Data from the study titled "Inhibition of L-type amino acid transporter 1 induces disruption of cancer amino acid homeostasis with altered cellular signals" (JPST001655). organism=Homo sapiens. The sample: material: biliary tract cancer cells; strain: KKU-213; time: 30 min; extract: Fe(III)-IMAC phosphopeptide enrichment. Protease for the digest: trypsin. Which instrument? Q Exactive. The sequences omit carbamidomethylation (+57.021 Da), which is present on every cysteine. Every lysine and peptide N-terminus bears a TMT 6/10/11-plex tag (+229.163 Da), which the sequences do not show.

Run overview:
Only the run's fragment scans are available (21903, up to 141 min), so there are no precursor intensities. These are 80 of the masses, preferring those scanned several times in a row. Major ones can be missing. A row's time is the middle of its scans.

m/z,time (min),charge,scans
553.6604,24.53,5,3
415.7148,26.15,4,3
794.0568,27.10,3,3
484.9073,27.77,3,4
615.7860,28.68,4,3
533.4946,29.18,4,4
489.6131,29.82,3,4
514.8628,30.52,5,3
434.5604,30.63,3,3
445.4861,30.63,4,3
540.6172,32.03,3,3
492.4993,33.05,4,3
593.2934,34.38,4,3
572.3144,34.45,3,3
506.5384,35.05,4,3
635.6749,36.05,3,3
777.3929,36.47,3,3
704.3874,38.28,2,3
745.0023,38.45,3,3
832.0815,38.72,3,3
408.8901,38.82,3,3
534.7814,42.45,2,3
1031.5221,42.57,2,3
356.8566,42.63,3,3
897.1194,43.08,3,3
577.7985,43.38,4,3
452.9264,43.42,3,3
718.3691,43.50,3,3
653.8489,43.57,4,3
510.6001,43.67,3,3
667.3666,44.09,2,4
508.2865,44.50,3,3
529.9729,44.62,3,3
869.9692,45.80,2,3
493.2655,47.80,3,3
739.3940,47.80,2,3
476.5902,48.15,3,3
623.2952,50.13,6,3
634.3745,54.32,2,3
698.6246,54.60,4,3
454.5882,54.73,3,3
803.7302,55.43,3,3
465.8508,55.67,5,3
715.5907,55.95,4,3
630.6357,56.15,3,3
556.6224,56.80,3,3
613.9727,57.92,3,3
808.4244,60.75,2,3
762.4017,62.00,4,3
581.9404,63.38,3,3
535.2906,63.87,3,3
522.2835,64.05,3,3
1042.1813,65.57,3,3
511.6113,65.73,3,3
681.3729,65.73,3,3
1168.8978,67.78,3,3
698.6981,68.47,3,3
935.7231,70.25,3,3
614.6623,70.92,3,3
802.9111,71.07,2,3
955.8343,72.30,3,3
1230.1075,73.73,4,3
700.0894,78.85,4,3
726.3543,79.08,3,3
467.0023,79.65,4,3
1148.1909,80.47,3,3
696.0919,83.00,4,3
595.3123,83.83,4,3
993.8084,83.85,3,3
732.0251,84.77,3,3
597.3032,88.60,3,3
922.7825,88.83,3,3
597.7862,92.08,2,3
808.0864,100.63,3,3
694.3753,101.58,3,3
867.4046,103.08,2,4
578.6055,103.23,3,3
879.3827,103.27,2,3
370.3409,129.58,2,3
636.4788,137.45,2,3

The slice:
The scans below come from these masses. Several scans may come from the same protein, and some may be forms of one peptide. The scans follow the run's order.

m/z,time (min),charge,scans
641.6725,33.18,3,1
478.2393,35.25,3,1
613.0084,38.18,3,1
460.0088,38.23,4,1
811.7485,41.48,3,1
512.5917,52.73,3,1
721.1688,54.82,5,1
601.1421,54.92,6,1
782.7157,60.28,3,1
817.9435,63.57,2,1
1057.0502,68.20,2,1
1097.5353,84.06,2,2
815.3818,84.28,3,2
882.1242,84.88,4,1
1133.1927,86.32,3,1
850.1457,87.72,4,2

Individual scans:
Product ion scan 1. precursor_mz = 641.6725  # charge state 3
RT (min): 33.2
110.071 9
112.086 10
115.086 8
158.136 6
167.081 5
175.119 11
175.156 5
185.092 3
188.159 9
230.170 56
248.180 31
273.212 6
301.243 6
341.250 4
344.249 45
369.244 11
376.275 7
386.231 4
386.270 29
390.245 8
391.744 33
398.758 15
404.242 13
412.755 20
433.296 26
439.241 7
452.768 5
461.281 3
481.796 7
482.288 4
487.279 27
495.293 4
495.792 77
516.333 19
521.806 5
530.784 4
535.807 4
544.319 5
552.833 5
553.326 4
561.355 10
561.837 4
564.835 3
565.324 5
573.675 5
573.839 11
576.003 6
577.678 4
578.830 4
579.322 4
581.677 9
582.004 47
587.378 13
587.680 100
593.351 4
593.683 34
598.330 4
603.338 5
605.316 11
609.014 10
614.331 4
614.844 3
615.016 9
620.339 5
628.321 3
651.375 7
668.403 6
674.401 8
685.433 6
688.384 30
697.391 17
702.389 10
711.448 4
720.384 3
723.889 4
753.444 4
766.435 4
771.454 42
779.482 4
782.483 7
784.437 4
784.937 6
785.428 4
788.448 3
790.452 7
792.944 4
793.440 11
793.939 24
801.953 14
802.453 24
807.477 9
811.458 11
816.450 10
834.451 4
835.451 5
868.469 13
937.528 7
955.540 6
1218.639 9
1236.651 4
Peak annotations:
  112.086 immonium R-NH3
  230.170 tag ion
  376.275 y1
  386.270 b1
  404.242 b6-NH3^2+
  412.755 b6^2+
  433.296 y2
  452.768 b7-NH3^2+
  461.281 b7^2+
  495.792 b8-H3PO4^2+
  516.333 y3-CH4SO
  544.319 b9-H3PO4^2+
  579.322 y9-H3PO4^2+
  609.014 precursor-H3PO4^3+
  620.339 precursor-CH4SO^3+
  651.375 y4
  668.403 b5
  674.401 y5-CH4SO
  720.384 y5-H2O
  771.454 y6-CH4SO
  807.477 b6-NH3
  835.451 y6
Match: RPAGGRPS[+79.9663]PSAM[+15.9949]GK
Probability correct: 0.99
Other candidates: none found
From: La-related protein 4B (LARP4B, Q92615)

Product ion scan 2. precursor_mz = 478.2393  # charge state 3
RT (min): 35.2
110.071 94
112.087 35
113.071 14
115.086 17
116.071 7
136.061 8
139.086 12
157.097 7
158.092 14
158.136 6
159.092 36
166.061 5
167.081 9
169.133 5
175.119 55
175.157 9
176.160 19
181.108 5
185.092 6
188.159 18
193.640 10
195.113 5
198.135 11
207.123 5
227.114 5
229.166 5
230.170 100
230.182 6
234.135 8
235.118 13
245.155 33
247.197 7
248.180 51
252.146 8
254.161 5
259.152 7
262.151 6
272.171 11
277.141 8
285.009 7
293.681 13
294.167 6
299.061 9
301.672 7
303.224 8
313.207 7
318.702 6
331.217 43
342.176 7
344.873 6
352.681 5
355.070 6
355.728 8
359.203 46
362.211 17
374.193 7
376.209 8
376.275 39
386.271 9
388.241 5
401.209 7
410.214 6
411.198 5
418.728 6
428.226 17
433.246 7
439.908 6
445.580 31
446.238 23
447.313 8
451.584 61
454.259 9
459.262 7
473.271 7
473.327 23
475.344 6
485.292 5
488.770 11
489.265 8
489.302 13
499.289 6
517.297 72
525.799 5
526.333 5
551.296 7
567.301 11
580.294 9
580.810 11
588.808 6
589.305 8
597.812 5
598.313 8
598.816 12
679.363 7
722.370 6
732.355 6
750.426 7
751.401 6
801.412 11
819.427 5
Peak annotations:
  110.071 immonium H
  112.087 immonium R-NH3
  158.092 y1-NH3
  159.092 immonium W
  175.119 y1
  230.170 tag ion
  262.151 y2
  303.224 a1
  331.217 b1
  342.176 y3-NH3
  359.203 y3
  376.209 b4^2+
  428.226 y4-H3PO4
  445.580 precursor-H3PO4^3+
  454.259 b5^2+
  488.770 b6-H3PO4^2+
  489.302 a2
  499.289 b2-H2O
  517.297 b2
  580.810 b8-H3PO4^2+
  751.401 b4
Match: TWPHRS[+79.9663]PSR
Probability correct: 0.99
Other candidates: none found
From: Isoform 2 of Spermatogenesis-associated protein 20 (SPATA20, Q8TB22-2)

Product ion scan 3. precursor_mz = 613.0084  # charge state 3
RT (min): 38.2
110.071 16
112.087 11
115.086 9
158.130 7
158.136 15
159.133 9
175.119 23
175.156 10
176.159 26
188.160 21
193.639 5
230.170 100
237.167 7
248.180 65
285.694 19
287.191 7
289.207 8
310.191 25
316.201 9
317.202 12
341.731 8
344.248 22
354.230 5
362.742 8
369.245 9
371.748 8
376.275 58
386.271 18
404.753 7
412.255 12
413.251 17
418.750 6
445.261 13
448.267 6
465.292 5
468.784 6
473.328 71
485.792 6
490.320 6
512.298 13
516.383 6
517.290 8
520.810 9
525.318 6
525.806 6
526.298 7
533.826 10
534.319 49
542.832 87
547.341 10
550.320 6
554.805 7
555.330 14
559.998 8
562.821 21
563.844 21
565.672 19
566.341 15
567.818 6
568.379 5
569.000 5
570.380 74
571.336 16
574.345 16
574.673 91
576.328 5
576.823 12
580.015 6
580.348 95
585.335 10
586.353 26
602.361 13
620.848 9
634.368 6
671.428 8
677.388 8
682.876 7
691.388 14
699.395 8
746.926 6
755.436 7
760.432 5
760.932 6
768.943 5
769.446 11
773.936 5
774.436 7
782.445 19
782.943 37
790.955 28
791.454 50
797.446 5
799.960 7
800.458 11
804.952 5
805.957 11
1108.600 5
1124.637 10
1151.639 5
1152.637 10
Peak annotations:
  112.087 immonium R-NH3
  193.639 b1^2+
  230.170 tag ion
  237.167 y2^2+
  285.694 y3^2+
  362.742 b4-H2O^2+
  371.748 b4^2+
  376.275 y1
  386.271 b1
  473.328 y2
  568.379 b3-H2O
  570.380 y3
  580.348 precursor-H3PO4^3+
  585.335 b8-H3PO4^2+
  620.848 y9-H3PO4^2+
  671.428 y4
  677.388 y10-H3PO4^2+
Match: RLSREQS[+79.9663]TPPK
Probability correct: 0.45
Other candidates: RLS[+79.9663]REQSTPPK (prob. 0.35); RLSREQST[+79.9663]PPK (prob. 0.20)
These differ only in where the modification sits.
From: La-related protein 4B (LARP4B, Q92615)

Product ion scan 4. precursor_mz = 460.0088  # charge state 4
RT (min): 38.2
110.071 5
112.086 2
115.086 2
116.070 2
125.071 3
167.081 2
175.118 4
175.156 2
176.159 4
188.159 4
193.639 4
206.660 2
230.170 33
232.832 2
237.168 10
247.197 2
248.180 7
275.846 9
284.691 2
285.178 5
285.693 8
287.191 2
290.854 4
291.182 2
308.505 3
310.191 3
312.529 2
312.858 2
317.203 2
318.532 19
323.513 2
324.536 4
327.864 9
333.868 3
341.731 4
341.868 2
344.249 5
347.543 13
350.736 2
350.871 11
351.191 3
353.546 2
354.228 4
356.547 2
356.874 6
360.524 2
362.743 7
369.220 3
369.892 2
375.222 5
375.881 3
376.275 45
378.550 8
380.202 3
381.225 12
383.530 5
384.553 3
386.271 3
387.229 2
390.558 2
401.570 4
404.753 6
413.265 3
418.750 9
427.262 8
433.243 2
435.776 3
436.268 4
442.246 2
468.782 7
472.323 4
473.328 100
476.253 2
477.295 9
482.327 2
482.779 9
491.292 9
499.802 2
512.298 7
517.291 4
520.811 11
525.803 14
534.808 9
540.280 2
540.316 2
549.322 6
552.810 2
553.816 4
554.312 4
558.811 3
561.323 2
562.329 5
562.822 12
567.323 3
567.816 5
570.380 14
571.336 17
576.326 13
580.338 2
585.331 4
Peak annotations:
  112.086 immonium R-NH3
  193.639 b1^2+
  230.170 tag ion
  237.168 y2^2+
  284.691 b3-H3PO4^2+
  285.693 y3^2+
  360.524 b6^3+
  362.743 b4-H3PO4^2+
  376.275 y1
  386.271 b1
  427.262 b5-H3PO4^2+
  473.328 y2
  476.253 b5^2+
  482.327 b2-NH3
  491.292 b6-H3PO4^2+
  534.808 b7-H3PO4^2+
  540.280 b6^2+
  570.380 y3
  585.331 b8-H3PO4^2+
Match: RLS[+79.9663]REQSTPPK
Probability correct: 0.99
Other candidates: none found
From: La-related protein 4B (LARP4B, Q92615)

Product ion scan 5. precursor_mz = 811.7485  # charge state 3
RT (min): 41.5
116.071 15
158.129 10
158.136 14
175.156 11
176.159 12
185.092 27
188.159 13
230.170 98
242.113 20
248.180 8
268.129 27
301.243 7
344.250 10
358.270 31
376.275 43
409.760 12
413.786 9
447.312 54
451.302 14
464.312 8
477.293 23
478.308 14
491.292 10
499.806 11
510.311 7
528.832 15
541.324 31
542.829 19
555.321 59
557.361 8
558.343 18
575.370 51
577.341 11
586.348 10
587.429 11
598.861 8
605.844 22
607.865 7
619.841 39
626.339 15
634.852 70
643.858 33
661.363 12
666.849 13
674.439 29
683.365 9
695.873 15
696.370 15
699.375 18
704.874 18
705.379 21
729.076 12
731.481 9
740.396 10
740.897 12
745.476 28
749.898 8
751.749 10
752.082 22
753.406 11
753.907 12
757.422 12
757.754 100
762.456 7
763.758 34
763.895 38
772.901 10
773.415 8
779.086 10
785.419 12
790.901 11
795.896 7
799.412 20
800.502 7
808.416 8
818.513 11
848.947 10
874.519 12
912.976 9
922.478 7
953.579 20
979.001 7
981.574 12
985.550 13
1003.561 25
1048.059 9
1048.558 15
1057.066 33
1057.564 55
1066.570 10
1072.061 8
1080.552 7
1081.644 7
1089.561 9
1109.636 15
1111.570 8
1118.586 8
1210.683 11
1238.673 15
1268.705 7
Peak annotations:
  230.170 tag ion
  376.275 y1
  447.312 y2
  510.311 b4^2+
  557.361 y3-H2O
  558.343 y3-NH3
  575.370 y3
  666.849 b7-H3PO4^2+
  674.439 y4
  745.476 y5
  779.086 precursor-H3PO4^3+
  795.896 b9-H3PO4^2+
  874.519 y6
  985.550 y7-H2O
  1003.561 y7
  1118.586 y8
Match: RKM[+15.9949]EES[+79.9663]DEEAVQAK
Probability correct: 0.99
Other candidates: none found
From: Lysine-specific demethylase 2A (KDM2A, Q9Y2K7)

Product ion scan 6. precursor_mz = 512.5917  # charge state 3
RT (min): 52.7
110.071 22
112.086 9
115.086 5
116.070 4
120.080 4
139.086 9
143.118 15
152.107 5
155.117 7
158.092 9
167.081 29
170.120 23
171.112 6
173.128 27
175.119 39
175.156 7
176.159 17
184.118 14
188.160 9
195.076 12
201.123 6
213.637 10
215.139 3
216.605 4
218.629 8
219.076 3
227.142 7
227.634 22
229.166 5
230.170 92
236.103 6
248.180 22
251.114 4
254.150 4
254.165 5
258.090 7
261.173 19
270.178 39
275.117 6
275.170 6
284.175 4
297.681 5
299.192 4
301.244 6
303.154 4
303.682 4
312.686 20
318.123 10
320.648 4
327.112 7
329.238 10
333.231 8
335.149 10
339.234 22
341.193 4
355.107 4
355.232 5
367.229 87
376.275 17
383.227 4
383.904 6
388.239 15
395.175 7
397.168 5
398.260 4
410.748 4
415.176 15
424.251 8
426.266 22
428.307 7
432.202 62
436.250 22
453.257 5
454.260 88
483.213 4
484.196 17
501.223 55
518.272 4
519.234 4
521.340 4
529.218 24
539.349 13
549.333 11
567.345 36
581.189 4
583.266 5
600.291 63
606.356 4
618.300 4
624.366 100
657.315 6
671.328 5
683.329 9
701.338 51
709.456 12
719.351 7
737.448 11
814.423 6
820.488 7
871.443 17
Peak annotations:
  110.071 immonium H
  112.086 immonium R-NH3
  143.118 internal LG-CO
  158.092 y1-NH3
  171.112 internal LG
  173.128 internal SL-CO
  175.119 y1
  184.118 b1^2+
  201.123 internal SL
  215.139 internal LT
  216.605 y3^2+
  218.629 b2-H2O^2+
  227.634 b2^2+
  230.170 tag ion
  251.114 y4-H3PO4^2+
  258.090 internal PC
  275.170 b3-H2O^2+
  284.175 b3^2+
  303.682 b4-H2O^2+
  312.686 b4^2+
  318.123 y2-NH3
  335.149 y2
  339.234 a1
  367.229 b1
  410.748 b6-H2O^2+
  415.176 y3-NH3
  426.266 a2
  432.202 y3
  436.250 b2-H2O
  454.260 b2
  501.223 y4-H3PO4
  539.349 a3
  549.333 b3-H2O
  567.345 b3
  581.189 y4-H2O
  600.291 y5-H3PO4
  606.356 b4-H2O
  624.366 b4
  701.338 y6-H3PO4
  709.456 a5
  737.448 b5
  814.423 y7-H3PO4
  820.488 b6-H2O
  871.443 y8-H3PO4
Match: HSLGLTVS[+79.9663]PCR
Probability correct: 0.95
Other candidates: none found
From: Uncharacterized protein C14orf93 (C14orf93, Q9H972)

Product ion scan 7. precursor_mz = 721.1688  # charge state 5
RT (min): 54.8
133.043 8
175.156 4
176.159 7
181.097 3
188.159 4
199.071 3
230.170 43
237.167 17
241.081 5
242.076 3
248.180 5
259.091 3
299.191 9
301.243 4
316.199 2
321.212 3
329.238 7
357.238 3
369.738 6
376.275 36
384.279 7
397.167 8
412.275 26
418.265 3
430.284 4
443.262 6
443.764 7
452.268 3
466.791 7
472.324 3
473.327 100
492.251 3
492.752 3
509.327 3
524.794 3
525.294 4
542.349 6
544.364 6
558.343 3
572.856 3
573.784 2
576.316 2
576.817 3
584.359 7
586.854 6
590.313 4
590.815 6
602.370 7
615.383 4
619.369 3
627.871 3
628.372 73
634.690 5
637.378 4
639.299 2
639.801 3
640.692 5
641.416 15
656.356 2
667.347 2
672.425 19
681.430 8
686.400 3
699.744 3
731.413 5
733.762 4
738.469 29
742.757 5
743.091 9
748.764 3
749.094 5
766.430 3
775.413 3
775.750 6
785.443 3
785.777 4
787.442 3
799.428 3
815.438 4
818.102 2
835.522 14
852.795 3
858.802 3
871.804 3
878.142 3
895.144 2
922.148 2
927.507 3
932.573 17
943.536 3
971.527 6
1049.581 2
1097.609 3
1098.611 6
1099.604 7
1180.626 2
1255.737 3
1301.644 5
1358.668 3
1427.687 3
Peak annotations:
  133.043 immonium C(cam)
  230.170 tag ion
  237.167 y2^2+
  241.081 internal EE-H2O
  259.091 internal EE
  301.243 a1
  329.238 b1
  376.275 y1
  412.275 b2-H2O
  430.284 b2
  473.327 y2
  558.343 b3
  584.359 y3-H2O
  586.854 b6^2+
  602.370 y3
  628.372 b7-H3PO4^2+
  686.400 b4
  731.413 y4
  775.413 b16^3+
  775.750 b16^3+ 13C
  815.438 b5
  818.102 b18^3+
  1255.737 b7-H3PO4
  1427.687 b22-NH3^2+
Match: VTQQEKT[+79.9663]PPPRPSPLEAGSDGCEEPK
Probability correct: 0.60
Other candidates: VTQQEKTPPPRPS[+79.9663]PLEAGSDGCEEPK (prob. 0.30); VTQQEKTPPPRPSPLEAGS[+79.9663]DGCEEPK (prob. 0.05)
These differ only in where the modification sits.
From: Spindlin interactor and repressor of chromatin-binding protein (SPINDOC, Q9BUA3)

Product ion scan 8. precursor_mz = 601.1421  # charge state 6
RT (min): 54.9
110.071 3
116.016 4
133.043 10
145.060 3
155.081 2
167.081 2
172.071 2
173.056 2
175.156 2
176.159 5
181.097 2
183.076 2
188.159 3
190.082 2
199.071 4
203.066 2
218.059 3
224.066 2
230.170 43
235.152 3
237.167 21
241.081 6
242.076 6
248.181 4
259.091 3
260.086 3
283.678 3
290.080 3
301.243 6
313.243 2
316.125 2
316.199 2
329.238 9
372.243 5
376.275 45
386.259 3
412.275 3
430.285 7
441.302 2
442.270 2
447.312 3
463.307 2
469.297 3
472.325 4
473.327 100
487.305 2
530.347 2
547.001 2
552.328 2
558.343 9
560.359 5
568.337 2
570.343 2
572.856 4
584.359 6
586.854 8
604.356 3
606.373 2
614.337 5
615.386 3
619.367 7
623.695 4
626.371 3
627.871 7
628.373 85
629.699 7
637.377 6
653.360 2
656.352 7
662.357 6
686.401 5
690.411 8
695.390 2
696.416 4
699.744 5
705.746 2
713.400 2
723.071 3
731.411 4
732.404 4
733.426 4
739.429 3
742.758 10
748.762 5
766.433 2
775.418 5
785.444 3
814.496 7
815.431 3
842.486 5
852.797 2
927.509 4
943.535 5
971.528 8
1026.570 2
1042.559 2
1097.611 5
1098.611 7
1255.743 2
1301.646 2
Peak annotations:
  133.043 immonium C(cam)
  145.060 internal GS
  173.056 internal DG
  203.066 internal SD
  218.059 internal GC
  230.170 tag ion
  237.167 y2^2+
  241.081 internal EE-H2O
  242.076 internal GSD-H2O
  259.091 internal EE
  260.086 internal GSD
  290.080 internal CE
  301.243 a1
  329.238 b1
  376.275 y1
  412.275 b2-H2O
  430.285 b2
  469.297 internal EK-H2O
  473.327 y2
  487.305 internal EK
  530.347 a3
  558.343 b3
  584.359 y3-H2O
  586.854 b6^2+
  628.373 b7-H3PO4^2+
  662.357 b13^3+
  686.401 b4
  713.400 y4-H2O
  731.411 y4
  732.404 b15^3+
  775.418 b16^3+
  1255.743 b7-H3PO4
Match: VTQQEKT[+79.9663]PPPRPSPLEAGSDGCEEPK
Probability correct: 0.50
Other candidates: VTQQEKTPPPRPS[+79.9663]PLEAGSDGCEEPK (prob. 0.40); VTQQEKTPPPRPSPLEAGS[+79.9663]DGCEEPK (prob. 0.10)
These differ only in where the modification sits.
From: Spindlin interactor and repressor of chromatin-binding protein (SPINDOC, Q9BUA3)

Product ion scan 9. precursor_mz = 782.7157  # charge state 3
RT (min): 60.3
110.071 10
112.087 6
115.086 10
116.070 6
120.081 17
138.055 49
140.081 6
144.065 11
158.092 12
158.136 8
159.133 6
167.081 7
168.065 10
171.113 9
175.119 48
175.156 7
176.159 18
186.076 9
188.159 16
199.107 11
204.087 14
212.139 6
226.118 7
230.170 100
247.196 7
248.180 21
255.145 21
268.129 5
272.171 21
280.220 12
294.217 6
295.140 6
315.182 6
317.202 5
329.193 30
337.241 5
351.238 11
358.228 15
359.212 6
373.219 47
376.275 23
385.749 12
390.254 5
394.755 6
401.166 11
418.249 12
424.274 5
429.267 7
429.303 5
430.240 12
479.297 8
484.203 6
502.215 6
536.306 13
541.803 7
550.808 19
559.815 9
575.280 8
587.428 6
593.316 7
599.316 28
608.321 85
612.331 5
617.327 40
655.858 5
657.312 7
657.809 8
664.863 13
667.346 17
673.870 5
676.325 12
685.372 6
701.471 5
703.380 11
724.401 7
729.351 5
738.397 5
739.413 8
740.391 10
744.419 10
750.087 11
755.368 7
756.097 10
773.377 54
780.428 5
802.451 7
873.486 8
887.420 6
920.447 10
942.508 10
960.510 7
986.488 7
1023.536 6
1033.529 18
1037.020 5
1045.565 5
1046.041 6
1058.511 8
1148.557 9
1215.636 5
Peak annotations:
  112.087 immonium R-NH3
  120.081 immonium F
  158.092 y1-NH3
  175.119 y1
  230.170 tag ion
  255.145 y2-NH3
  272.171 y2
  294.217 b1^2+
  351.238 b2^2+
  373.219 y3
  385.749 b3-H2O^2+
  394.755 b3^2+
  401.166 internal PTSD
  429.267 b4-H3PO4^2+
  502.215 internal PTSDT
  550.808 b6-H3PO4^2+
  575.280 y5
  587.428 b1
  608.321 b7-H3PO4^2+
  657.312 b7^2+
  657.809 b7^2+ 13C
  664.863 b8-H3PO4^2+
  676.325 y6
  701.471 b2
  738.397 b9-H3PO4^2+
  755.368 y7-H2O
  773.377 y7
  920.447 y8
  1033.529 y9
  1148.557 y10
  1215.636 b7-H3PO4
Match: KNSS[+79.9663]QDDLFPTSDTPR
Probability correct: 0.50
Other candidates: KNS[+79.9663]SQDDLFPTSDTPR (prob. 0.45)
These differ only in where the modification sits.
From: RNA polymerase II-associated protein 3 (RPAP3, Q9H6T3)

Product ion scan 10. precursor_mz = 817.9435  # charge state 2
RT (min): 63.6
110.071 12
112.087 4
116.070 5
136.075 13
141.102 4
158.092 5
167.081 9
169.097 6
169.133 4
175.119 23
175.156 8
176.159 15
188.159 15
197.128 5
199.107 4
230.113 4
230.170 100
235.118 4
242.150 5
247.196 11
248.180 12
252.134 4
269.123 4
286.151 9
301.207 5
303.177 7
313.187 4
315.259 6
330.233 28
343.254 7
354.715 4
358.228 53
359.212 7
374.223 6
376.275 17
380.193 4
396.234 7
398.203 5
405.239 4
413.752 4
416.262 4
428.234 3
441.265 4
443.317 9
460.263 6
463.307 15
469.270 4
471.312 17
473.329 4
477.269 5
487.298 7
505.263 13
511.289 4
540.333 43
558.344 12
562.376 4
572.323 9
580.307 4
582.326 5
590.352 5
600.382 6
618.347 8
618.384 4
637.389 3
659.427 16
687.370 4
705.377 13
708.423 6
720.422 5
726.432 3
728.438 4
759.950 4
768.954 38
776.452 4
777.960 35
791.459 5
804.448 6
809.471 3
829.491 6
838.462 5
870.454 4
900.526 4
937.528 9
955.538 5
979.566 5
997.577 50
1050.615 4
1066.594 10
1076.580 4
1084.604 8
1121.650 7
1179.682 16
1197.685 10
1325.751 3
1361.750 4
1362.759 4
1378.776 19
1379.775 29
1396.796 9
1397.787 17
Peak annotations:
  112.087 immonium R-NH3
  158.092 y1-NH3
  175.119 y1
  230.170 tag ion
  286.151 y2-NH3
  303.177 y2
  313.187 internal QLA
  330.233 a1
  358.228 b1
  398.203 internal PATQ
  416.262 y3
  443.317 a2
  471.312 b2
  487.298 y4
  511.289 internal PATQL
  540.333 b3-H3PO4
  582.326 internal PATQLA
  600.382 y5
  637.389 b4-H3PO4
  708.423 b5-H3PO4
  728.438 y6
  768.954 precursor-H3PO4^2+
  809.471 b6-H3PO4
  829.491 y7
  900.526 y8
  937.528 b7-H3PO4
  979.566 y9-H2O
  997.577 y9
  1050.615 b8-H3PO4
  1066.594 y10-H3PO4
  1121.650 b9-H3PO4
  1179.682 y11-H3PO4
Match: QLS[+79.9663]PATQLAIQR
Probability correct: 0.99
Other candidates: none found
From: Uncharacterized protein C14orf93 (C14orf93, Q9H972)

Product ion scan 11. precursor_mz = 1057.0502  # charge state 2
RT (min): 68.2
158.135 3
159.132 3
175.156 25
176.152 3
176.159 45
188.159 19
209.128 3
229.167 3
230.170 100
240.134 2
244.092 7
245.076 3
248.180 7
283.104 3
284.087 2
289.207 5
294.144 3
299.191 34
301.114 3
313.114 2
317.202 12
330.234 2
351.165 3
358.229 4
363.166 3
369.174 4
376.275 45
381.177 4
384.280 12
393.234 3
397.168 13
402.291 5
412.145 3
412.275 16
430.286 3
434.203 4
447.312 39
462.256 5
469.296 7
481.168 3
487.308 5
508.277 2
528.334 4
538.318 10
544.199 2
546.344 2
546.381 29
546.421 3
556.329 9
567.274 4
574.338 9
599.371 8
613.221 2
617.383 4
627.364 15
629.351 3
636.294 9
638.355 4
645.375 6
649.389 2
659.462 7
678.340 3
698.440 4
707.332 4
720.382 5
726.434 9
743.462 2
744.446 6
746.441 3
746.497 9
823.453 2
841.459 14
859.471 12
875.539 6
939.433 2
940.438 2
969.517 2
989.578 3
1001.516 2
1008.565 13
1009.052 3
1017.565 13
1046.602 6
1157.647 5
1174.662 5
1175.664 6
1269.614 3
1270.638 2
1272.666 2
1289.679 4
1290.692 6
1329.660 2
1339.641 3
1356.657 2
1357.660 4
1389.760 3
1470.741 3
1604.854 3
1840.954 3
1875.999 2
Peak annotations:
  230.170 tag ion
  301.114 internal DQG
  369.174 a1
  376.275 y1
  397.168 b1
  412.275 b2-H3PO4
  430.286 y2-NH3
  447.312 y2
  469.296 b3-H3PO4
  546.381 y3
  556.329 b4-H3PO4
  567.274 b3
  627.364 b5-H3PO4
  636.294 b4-H2O
  659.462 y4
  707.332 b5-H2O
  726.434 b6-H3PO4
  746.497 y5
  841.459 b7-H3PO4
  875.539 y6
  939.433 b7
  940.438 b7 13C
  969.517 b8-H3PO4
  989.578 y7
  1046.602 y8
  1174.662 y9
  1175.664 y9 13C
  1269.614 b11-H3PO4
  1272.666 y10-NH3
  1289.679 y10
  1290.692 y10 13C
  1356.657 b12-H3PO4
Match: S[+79.9663]IGSAVDQGNESIVAK
Probability correct: 0.99
Other candidates: none found
From: Rac GTPase-activating protein 1 (RACGAP1, Q9H0H5)

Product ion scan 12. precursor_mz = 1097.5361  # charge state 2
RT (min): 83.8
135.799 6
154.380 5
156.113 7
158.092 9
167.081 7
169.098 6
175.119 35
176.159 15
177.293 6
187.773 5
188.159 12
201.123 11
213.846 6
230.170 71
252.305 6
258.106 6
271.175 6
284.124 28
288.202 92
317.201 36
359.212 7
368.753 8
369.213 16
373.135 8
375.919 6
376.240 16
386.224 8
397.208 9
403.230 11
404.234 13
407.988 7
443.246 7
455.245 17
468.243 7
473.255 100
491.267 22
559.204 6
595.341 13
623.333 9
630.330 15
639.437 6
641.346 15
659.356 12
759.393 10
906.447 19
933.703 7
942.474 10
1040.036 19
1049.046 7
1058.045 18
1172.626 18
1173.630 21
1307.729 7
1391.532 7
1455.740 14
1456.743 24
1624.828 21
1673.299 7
Peak annotations:
  158.092 y1-NH3
  169.098 internal PA
  175.119 y1
  201.123 internal TV
  230.170 tag ion
  258.106 internal QE
  271.175 y2-NH3
  284.124 internal PAD
  288.202 y2
  317.201 b1
  373.135 internal QED
  376.240 a2
  386.224 b2-H2O
  397.208 internal PADI
  403.230 y3
  404.234 b2
  468.243 internal PADIA
  473.255 b3-H3PO4
  641.346 b5-H3PO4
  759.393 y6
  1172.626 y10
  1173.630 y10 13C
  1455.740 y13
  1456.743 y13 13C
Match: SSS[+79.9663]PAPADIAQTVQEDLR
Probability correct: 0.90
Other candidates: SSSPAPADIAQT[+79.9663]VQEDLR (prob. 0.10)
These differ only in where the modification sits.
From: Ras GTPase-activating protein-binding protein 1 (G3BP1, Q13283)

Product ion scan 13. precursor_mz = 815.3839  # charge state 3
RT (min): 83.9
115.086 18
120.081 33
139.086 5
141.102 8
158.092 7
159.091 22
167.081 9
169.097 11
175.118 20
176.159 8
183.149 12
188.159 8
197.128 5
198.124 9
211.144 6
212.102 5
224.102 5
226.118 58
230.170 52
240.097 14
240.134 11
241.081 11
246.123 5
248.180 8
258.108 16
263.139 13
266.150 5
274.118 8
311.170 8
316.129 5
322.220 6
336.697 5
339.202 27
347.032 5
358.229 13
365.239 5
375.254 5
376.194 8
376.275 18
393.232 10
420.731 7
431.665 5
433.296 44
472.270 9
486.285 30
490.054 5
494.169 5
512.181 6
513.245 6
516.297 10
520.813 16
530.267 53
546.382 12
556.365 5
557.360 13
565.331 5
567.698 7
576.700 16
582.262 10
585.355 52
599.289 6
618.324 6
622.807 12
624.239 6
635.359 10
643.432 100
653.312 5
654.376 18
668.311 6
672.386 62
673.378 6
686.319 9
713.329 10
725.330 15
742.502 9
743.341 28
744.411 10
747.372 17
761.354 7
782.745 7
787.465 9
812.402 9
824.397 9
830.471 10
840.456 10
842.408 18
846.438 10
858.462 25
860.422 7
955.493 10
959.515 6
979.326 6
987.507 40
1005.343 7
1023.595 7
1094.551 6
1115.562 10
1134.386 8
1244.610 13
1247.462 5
Peak annotations:
  120.081 immonium F
  158.092 y1-NH3
  159.091 immonium W
  175.118 y1
  212.102 internal PGG
  230.170 tag ion
  358.229 b1
  376.194 y4
  486.285 b2
  513.245 y6-NH3
  530.267 y6
  557.360 a3
  585.355 b3
  599.289 y7-H3PO4
  654.376 b4-H2O
  672.386 b4
  686.319 y8-H3PO4
  743.341 y9-H3PO4
  830.471 a5
  840.456 b5-H2O
  842.408 y10-H3PO4
  858.462 b5
  955.493 y11-H3PO4
  959.515 a6
  987.507 b6
  1115.562 b7
  1244.610 b8
Match: QQVSWEQEFLVGSS[+79.9663]PGGSGR
Probability correct: 0.90
Other candidates: QQVSWEQEFLVGS[+79.9663]SPGGSGR (prob. 0.05)
These differ only in where the modification sits.
From: Spindlin interactor and repressor of chromatin-binding protein (SPINDOC, Q9BUA3)

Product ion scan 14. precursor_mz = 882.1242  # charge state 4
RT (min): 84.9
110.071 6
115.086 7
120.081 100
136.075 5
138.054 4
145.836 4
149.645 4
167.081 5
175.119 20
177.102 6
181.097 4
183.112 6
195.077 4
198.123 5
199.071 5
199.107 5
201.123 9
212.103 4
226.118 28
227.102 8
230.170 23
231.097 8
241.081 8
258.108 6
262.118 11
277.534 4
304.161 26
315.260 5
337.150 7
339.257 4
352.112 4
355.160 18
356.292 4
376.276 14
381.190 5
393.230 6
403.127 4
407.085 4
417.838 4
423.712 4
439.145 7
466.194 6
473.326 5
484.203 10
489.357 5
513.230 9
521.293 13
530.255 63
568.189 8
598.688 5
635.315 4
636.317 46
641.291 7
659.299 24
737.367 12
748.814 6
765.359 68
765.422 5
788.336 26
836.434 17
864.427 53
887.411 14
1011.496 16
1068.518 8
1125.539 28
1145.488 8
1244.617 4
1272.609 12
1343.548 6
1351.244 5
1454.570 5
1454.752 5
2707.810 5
Peak annotations:
  120.081 immonium F
  136.075 immonium Y
  175.119 y1
  183.112 internal VT-H2O
  198.123 internal PQ-CO
  199.107 internal EP-CO
  201.123 internal VT
  226.118 internal PQ
  227.102 internal EP
  230.170 tag ion
  231.097 internal TE
  258.108 internal QE
  262.118 internal FGG
  304.161 y2
  337.150 internal EPQ-H2O
  355.160 internal EPQ
  393.230 b1
  484.203 internal EPQE
  513.230 y4-NH3
  521.293 b2
  530.255 y4
  636.317 b3
  641.291 y5-H2O
  659.299 y5
  737.367 a4
  765.359 b4
  788.336 y6
  836.434 a5
  864.427 b5
  887.411 y7
  1011.496 b6
  1068.518 b7
  1125.539 b8
  1145.488 y9
  1244.617 a9
  1272.609 b9
  1343.548 y11-H3PO4
Match: YQDEVFGGFVTEPQEES[+79.9663]EEEVEEPEER
Probability correct: 0.80
Other candidates: YQDEVFGGFVT[+79.9663]EPQEESEEEVEEPEER (prob. 0.10)
These differ only in where the modification sits.
From: Ras GTPase-activating protein-binding protein 1 (G3BP1, Q13283)

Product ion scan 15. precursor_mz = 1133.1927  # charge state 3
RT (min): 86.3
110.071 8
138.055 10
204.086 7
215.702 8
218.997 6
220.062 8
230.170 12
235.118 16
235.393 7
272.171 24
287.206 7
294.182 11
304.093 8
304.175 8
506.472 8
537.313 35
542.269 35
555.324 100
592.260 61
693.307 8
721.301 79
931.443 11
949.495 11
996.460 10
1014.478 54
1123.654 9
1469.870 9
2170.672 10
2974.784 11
Peak annotations:
  110.071 immonium H
  230.170 tag ion
  235.118 internal PH
  272.171 y2
  537.313 y5-H2O
  555.324 y5
  592.260 b3
  693.307 a4
  721.301 b4
  931.443 b6
  1014.478 b7-H3PO4
Match: SCDEPLT[+79.9663]PPPHS[+79.9663]PTSMLQLIHDPVSPR
Probability correct: 0.30
Other candidates: SCDEPLT[+79.9663]PPPHSPTS[+79.9663]MLQLIHDPVSPR (prob. 0.10); SCDEPLT[+79.9663]PPPHSPT[+79.9663]SMLQLIHDPVSPR (prob. 0.05); SCDEPLT[+79.9663]PPPHSPTSMLQLIHDPVS[+79.9663]PR (prob. 0.05)
These differ only in where the modification sits.
From: Lysine-specific demethylase 2A (KDM2A, Q9Y2K7), if the peptide is right

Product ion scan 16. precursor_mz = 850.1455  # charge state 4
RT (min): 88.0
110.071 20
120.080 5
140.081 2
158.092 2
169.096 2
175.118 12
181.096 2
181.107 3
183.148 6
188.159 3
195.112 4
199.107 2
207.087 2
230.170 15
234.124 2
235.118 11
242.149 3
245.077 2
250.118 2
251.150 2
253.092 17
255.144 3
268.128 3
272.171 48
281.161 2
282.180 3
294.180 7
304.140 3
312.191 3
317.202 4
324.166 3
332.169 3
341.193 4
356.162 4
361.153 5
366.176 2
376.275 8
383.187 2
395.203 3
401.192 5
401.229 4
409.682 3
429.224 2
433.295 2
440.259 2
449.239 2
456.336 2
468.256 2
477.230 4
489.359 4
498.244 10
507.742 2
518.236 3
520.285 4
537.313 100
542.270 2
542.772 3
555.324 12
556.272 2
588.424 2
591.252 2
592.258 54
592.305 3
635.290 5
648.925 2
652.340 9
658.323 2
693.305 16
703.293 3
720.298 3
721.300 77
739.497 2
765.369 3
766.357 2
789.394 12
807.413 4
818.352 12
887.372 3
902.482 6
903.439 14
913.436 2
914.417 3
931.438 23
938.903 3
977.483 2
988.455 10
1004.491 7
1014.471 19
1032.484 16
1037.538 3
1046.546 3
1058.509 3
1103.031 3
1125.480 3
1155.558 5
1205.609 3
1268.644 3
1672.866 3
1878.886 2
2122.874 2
Peak annotations:
  110.071 immonium H
  158.092 y1-NH3
  175.118 y1
  181.096 internal TP-H2O
  195.112 internal PP
  199.107 internal TP
  230.170 tag ion
  235.118 internal PH
  242.149 internal LQ
  245.077 internal DE
  251.150 internal IH
  253.092 internal HD
  255.144 y2-NH3
  272.171 y2
  294.180 internal PLT-H2O
  312.191 internal PLT
  317.202 b1
  332.169 internal PPH
  341.193 y3-H3PO4
  366.176 internal IHD
  395.203 y7-H3PO4^2+
  429.224 internal PPPH
  440.259 y4-H3PO4
  449.239 a2
  477.230 b2
  537.313 y5-H3PO4
  592.258 b3
  635.290 y5
  652.340 y6-H3PO4
  658.323 internal PTSMLQ
  693.305 a4
  703.293 b4-H2O
  721.300 b4
  765.369 b12-H3PO4^2+
  789.394 y7-H3PO4
  818.352 b5
  887.372 y7
  902.482 y8-H3PO4
  903.439 a6
  931.438 b6
  1004.491 a7
  1014.471 b7-H2O
  1032.484 b7
  1672.866 y15-H3PO4
Match: SCDEPLTPPPHS[+79.9663]PTSMLQLIHDPVS[+79.9663]PR
Probability correct: 0.90
Other candidates: SCDEPLT[+79.9663]PPPHSPTSMLQLIHDPVS[+79.9663]PR (prob. 0.05)
These differ only in where the modification sits.
From: Lysine-specific demethylase 2A (KDM2A, Q9Y2K7)

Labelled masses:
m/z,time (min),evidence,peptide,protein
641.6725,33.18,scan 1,RPAGGRPS[+79.9663]PSAM[+15.9949]GK,LARP4B
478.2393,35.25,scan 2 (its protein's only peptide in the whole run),TWPHRS[+79.9663]PSR,SPATA20 (rests on one peptide)
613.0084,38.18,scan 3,RLSREQS[+79.9663]TPPK (site uncertain),LARP4B
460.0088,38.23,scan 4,RLS[+79.9663]REQSTPPK,LARP4B
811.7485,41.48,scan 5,RKM[+15.9949]EES[+79.9663]DEEAVQAK,KDM2A
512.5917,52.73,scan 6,HSLGLTVS[+79.9663]PCR,C14orf93
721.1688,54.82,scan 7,VTQQEKT[+79.9663]PPPRPSPLEAGSDGCEEPK (site uncertain),SPINDOC
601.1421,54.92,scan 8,VTQQEKT[+79.9663]PPPRPSPLEAGSDGCEEPK (site uncertain),SPINDOC
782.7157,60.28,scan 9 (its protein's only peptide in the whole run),KNSS[+79.9663]QDDLFPTSDTPR (site uncertain),RPAP3 (rests on one peptide)
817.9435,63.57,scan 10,QLS[+79.9663]PATQLAIQR,C14orf93
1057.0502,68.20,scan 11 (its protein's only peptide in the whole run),S[+79.9663]IGSAVDQGNESIVAK,RACGAP1 (rests on one peptide)
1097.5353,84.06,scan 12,SSS[+79.9663]PAPADIAQTVQEDLR (site uncertain),G3BP1
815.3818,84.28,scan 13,QQVSWEQEFLVGSS[+79.9663]PGGSGR (site uncertain),SPINDOC
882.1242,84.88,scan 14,YQDEVFGGFVTEPQEES[+79.9663]EEEVEEPEER (site uncertain),G3BP1
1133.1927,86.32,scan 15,SCDEPLT[+79.9663]PPPHS[+79.9663]PTSMLQLIHDPVSPR (only a guess),"KDM2A, if the peptide is right"
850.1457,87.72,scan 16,SCDEPLTPPPHS[+79.9663]PTSMLQLIHDPVS[+79.9663]PR (site uncertain),KDM2A

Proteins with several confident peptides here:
- Scans 1, 3 and 4: 2 peptides of La-related protein 4B (LARP4B, Q92615). These scans cover residues 711-735 of its 738 residues.
- Scans 5 and 16: 2 peptides of Lysine-specific demethylase 2A (KDM2A, Q9Y2K7). These scans cover residues 687-700 and 707-733 of its 1162 residues. Scan 15 may belong here too.
- Scans 6 and 10: 2 peptides of Uncharacterized protein C14orf93 (C14orf93, Q9H972). These scans cover residues 222-233 and 278-288 of its 538 residues.
- Scans 7, 8 and 13: 2 peptides of Spindlin interactor and repressor of chromatin-binding protein (SPINDOC, Q9BUA3). These scans cover residues 43-88 of its 381 residues.
- Scans 12 and 14: 2 peptides of Ras GTPase-activating protein-binding protein 1 (G3BP1, Q13283). These scans cover residues 133-159 and 230-247 of its 466 residues.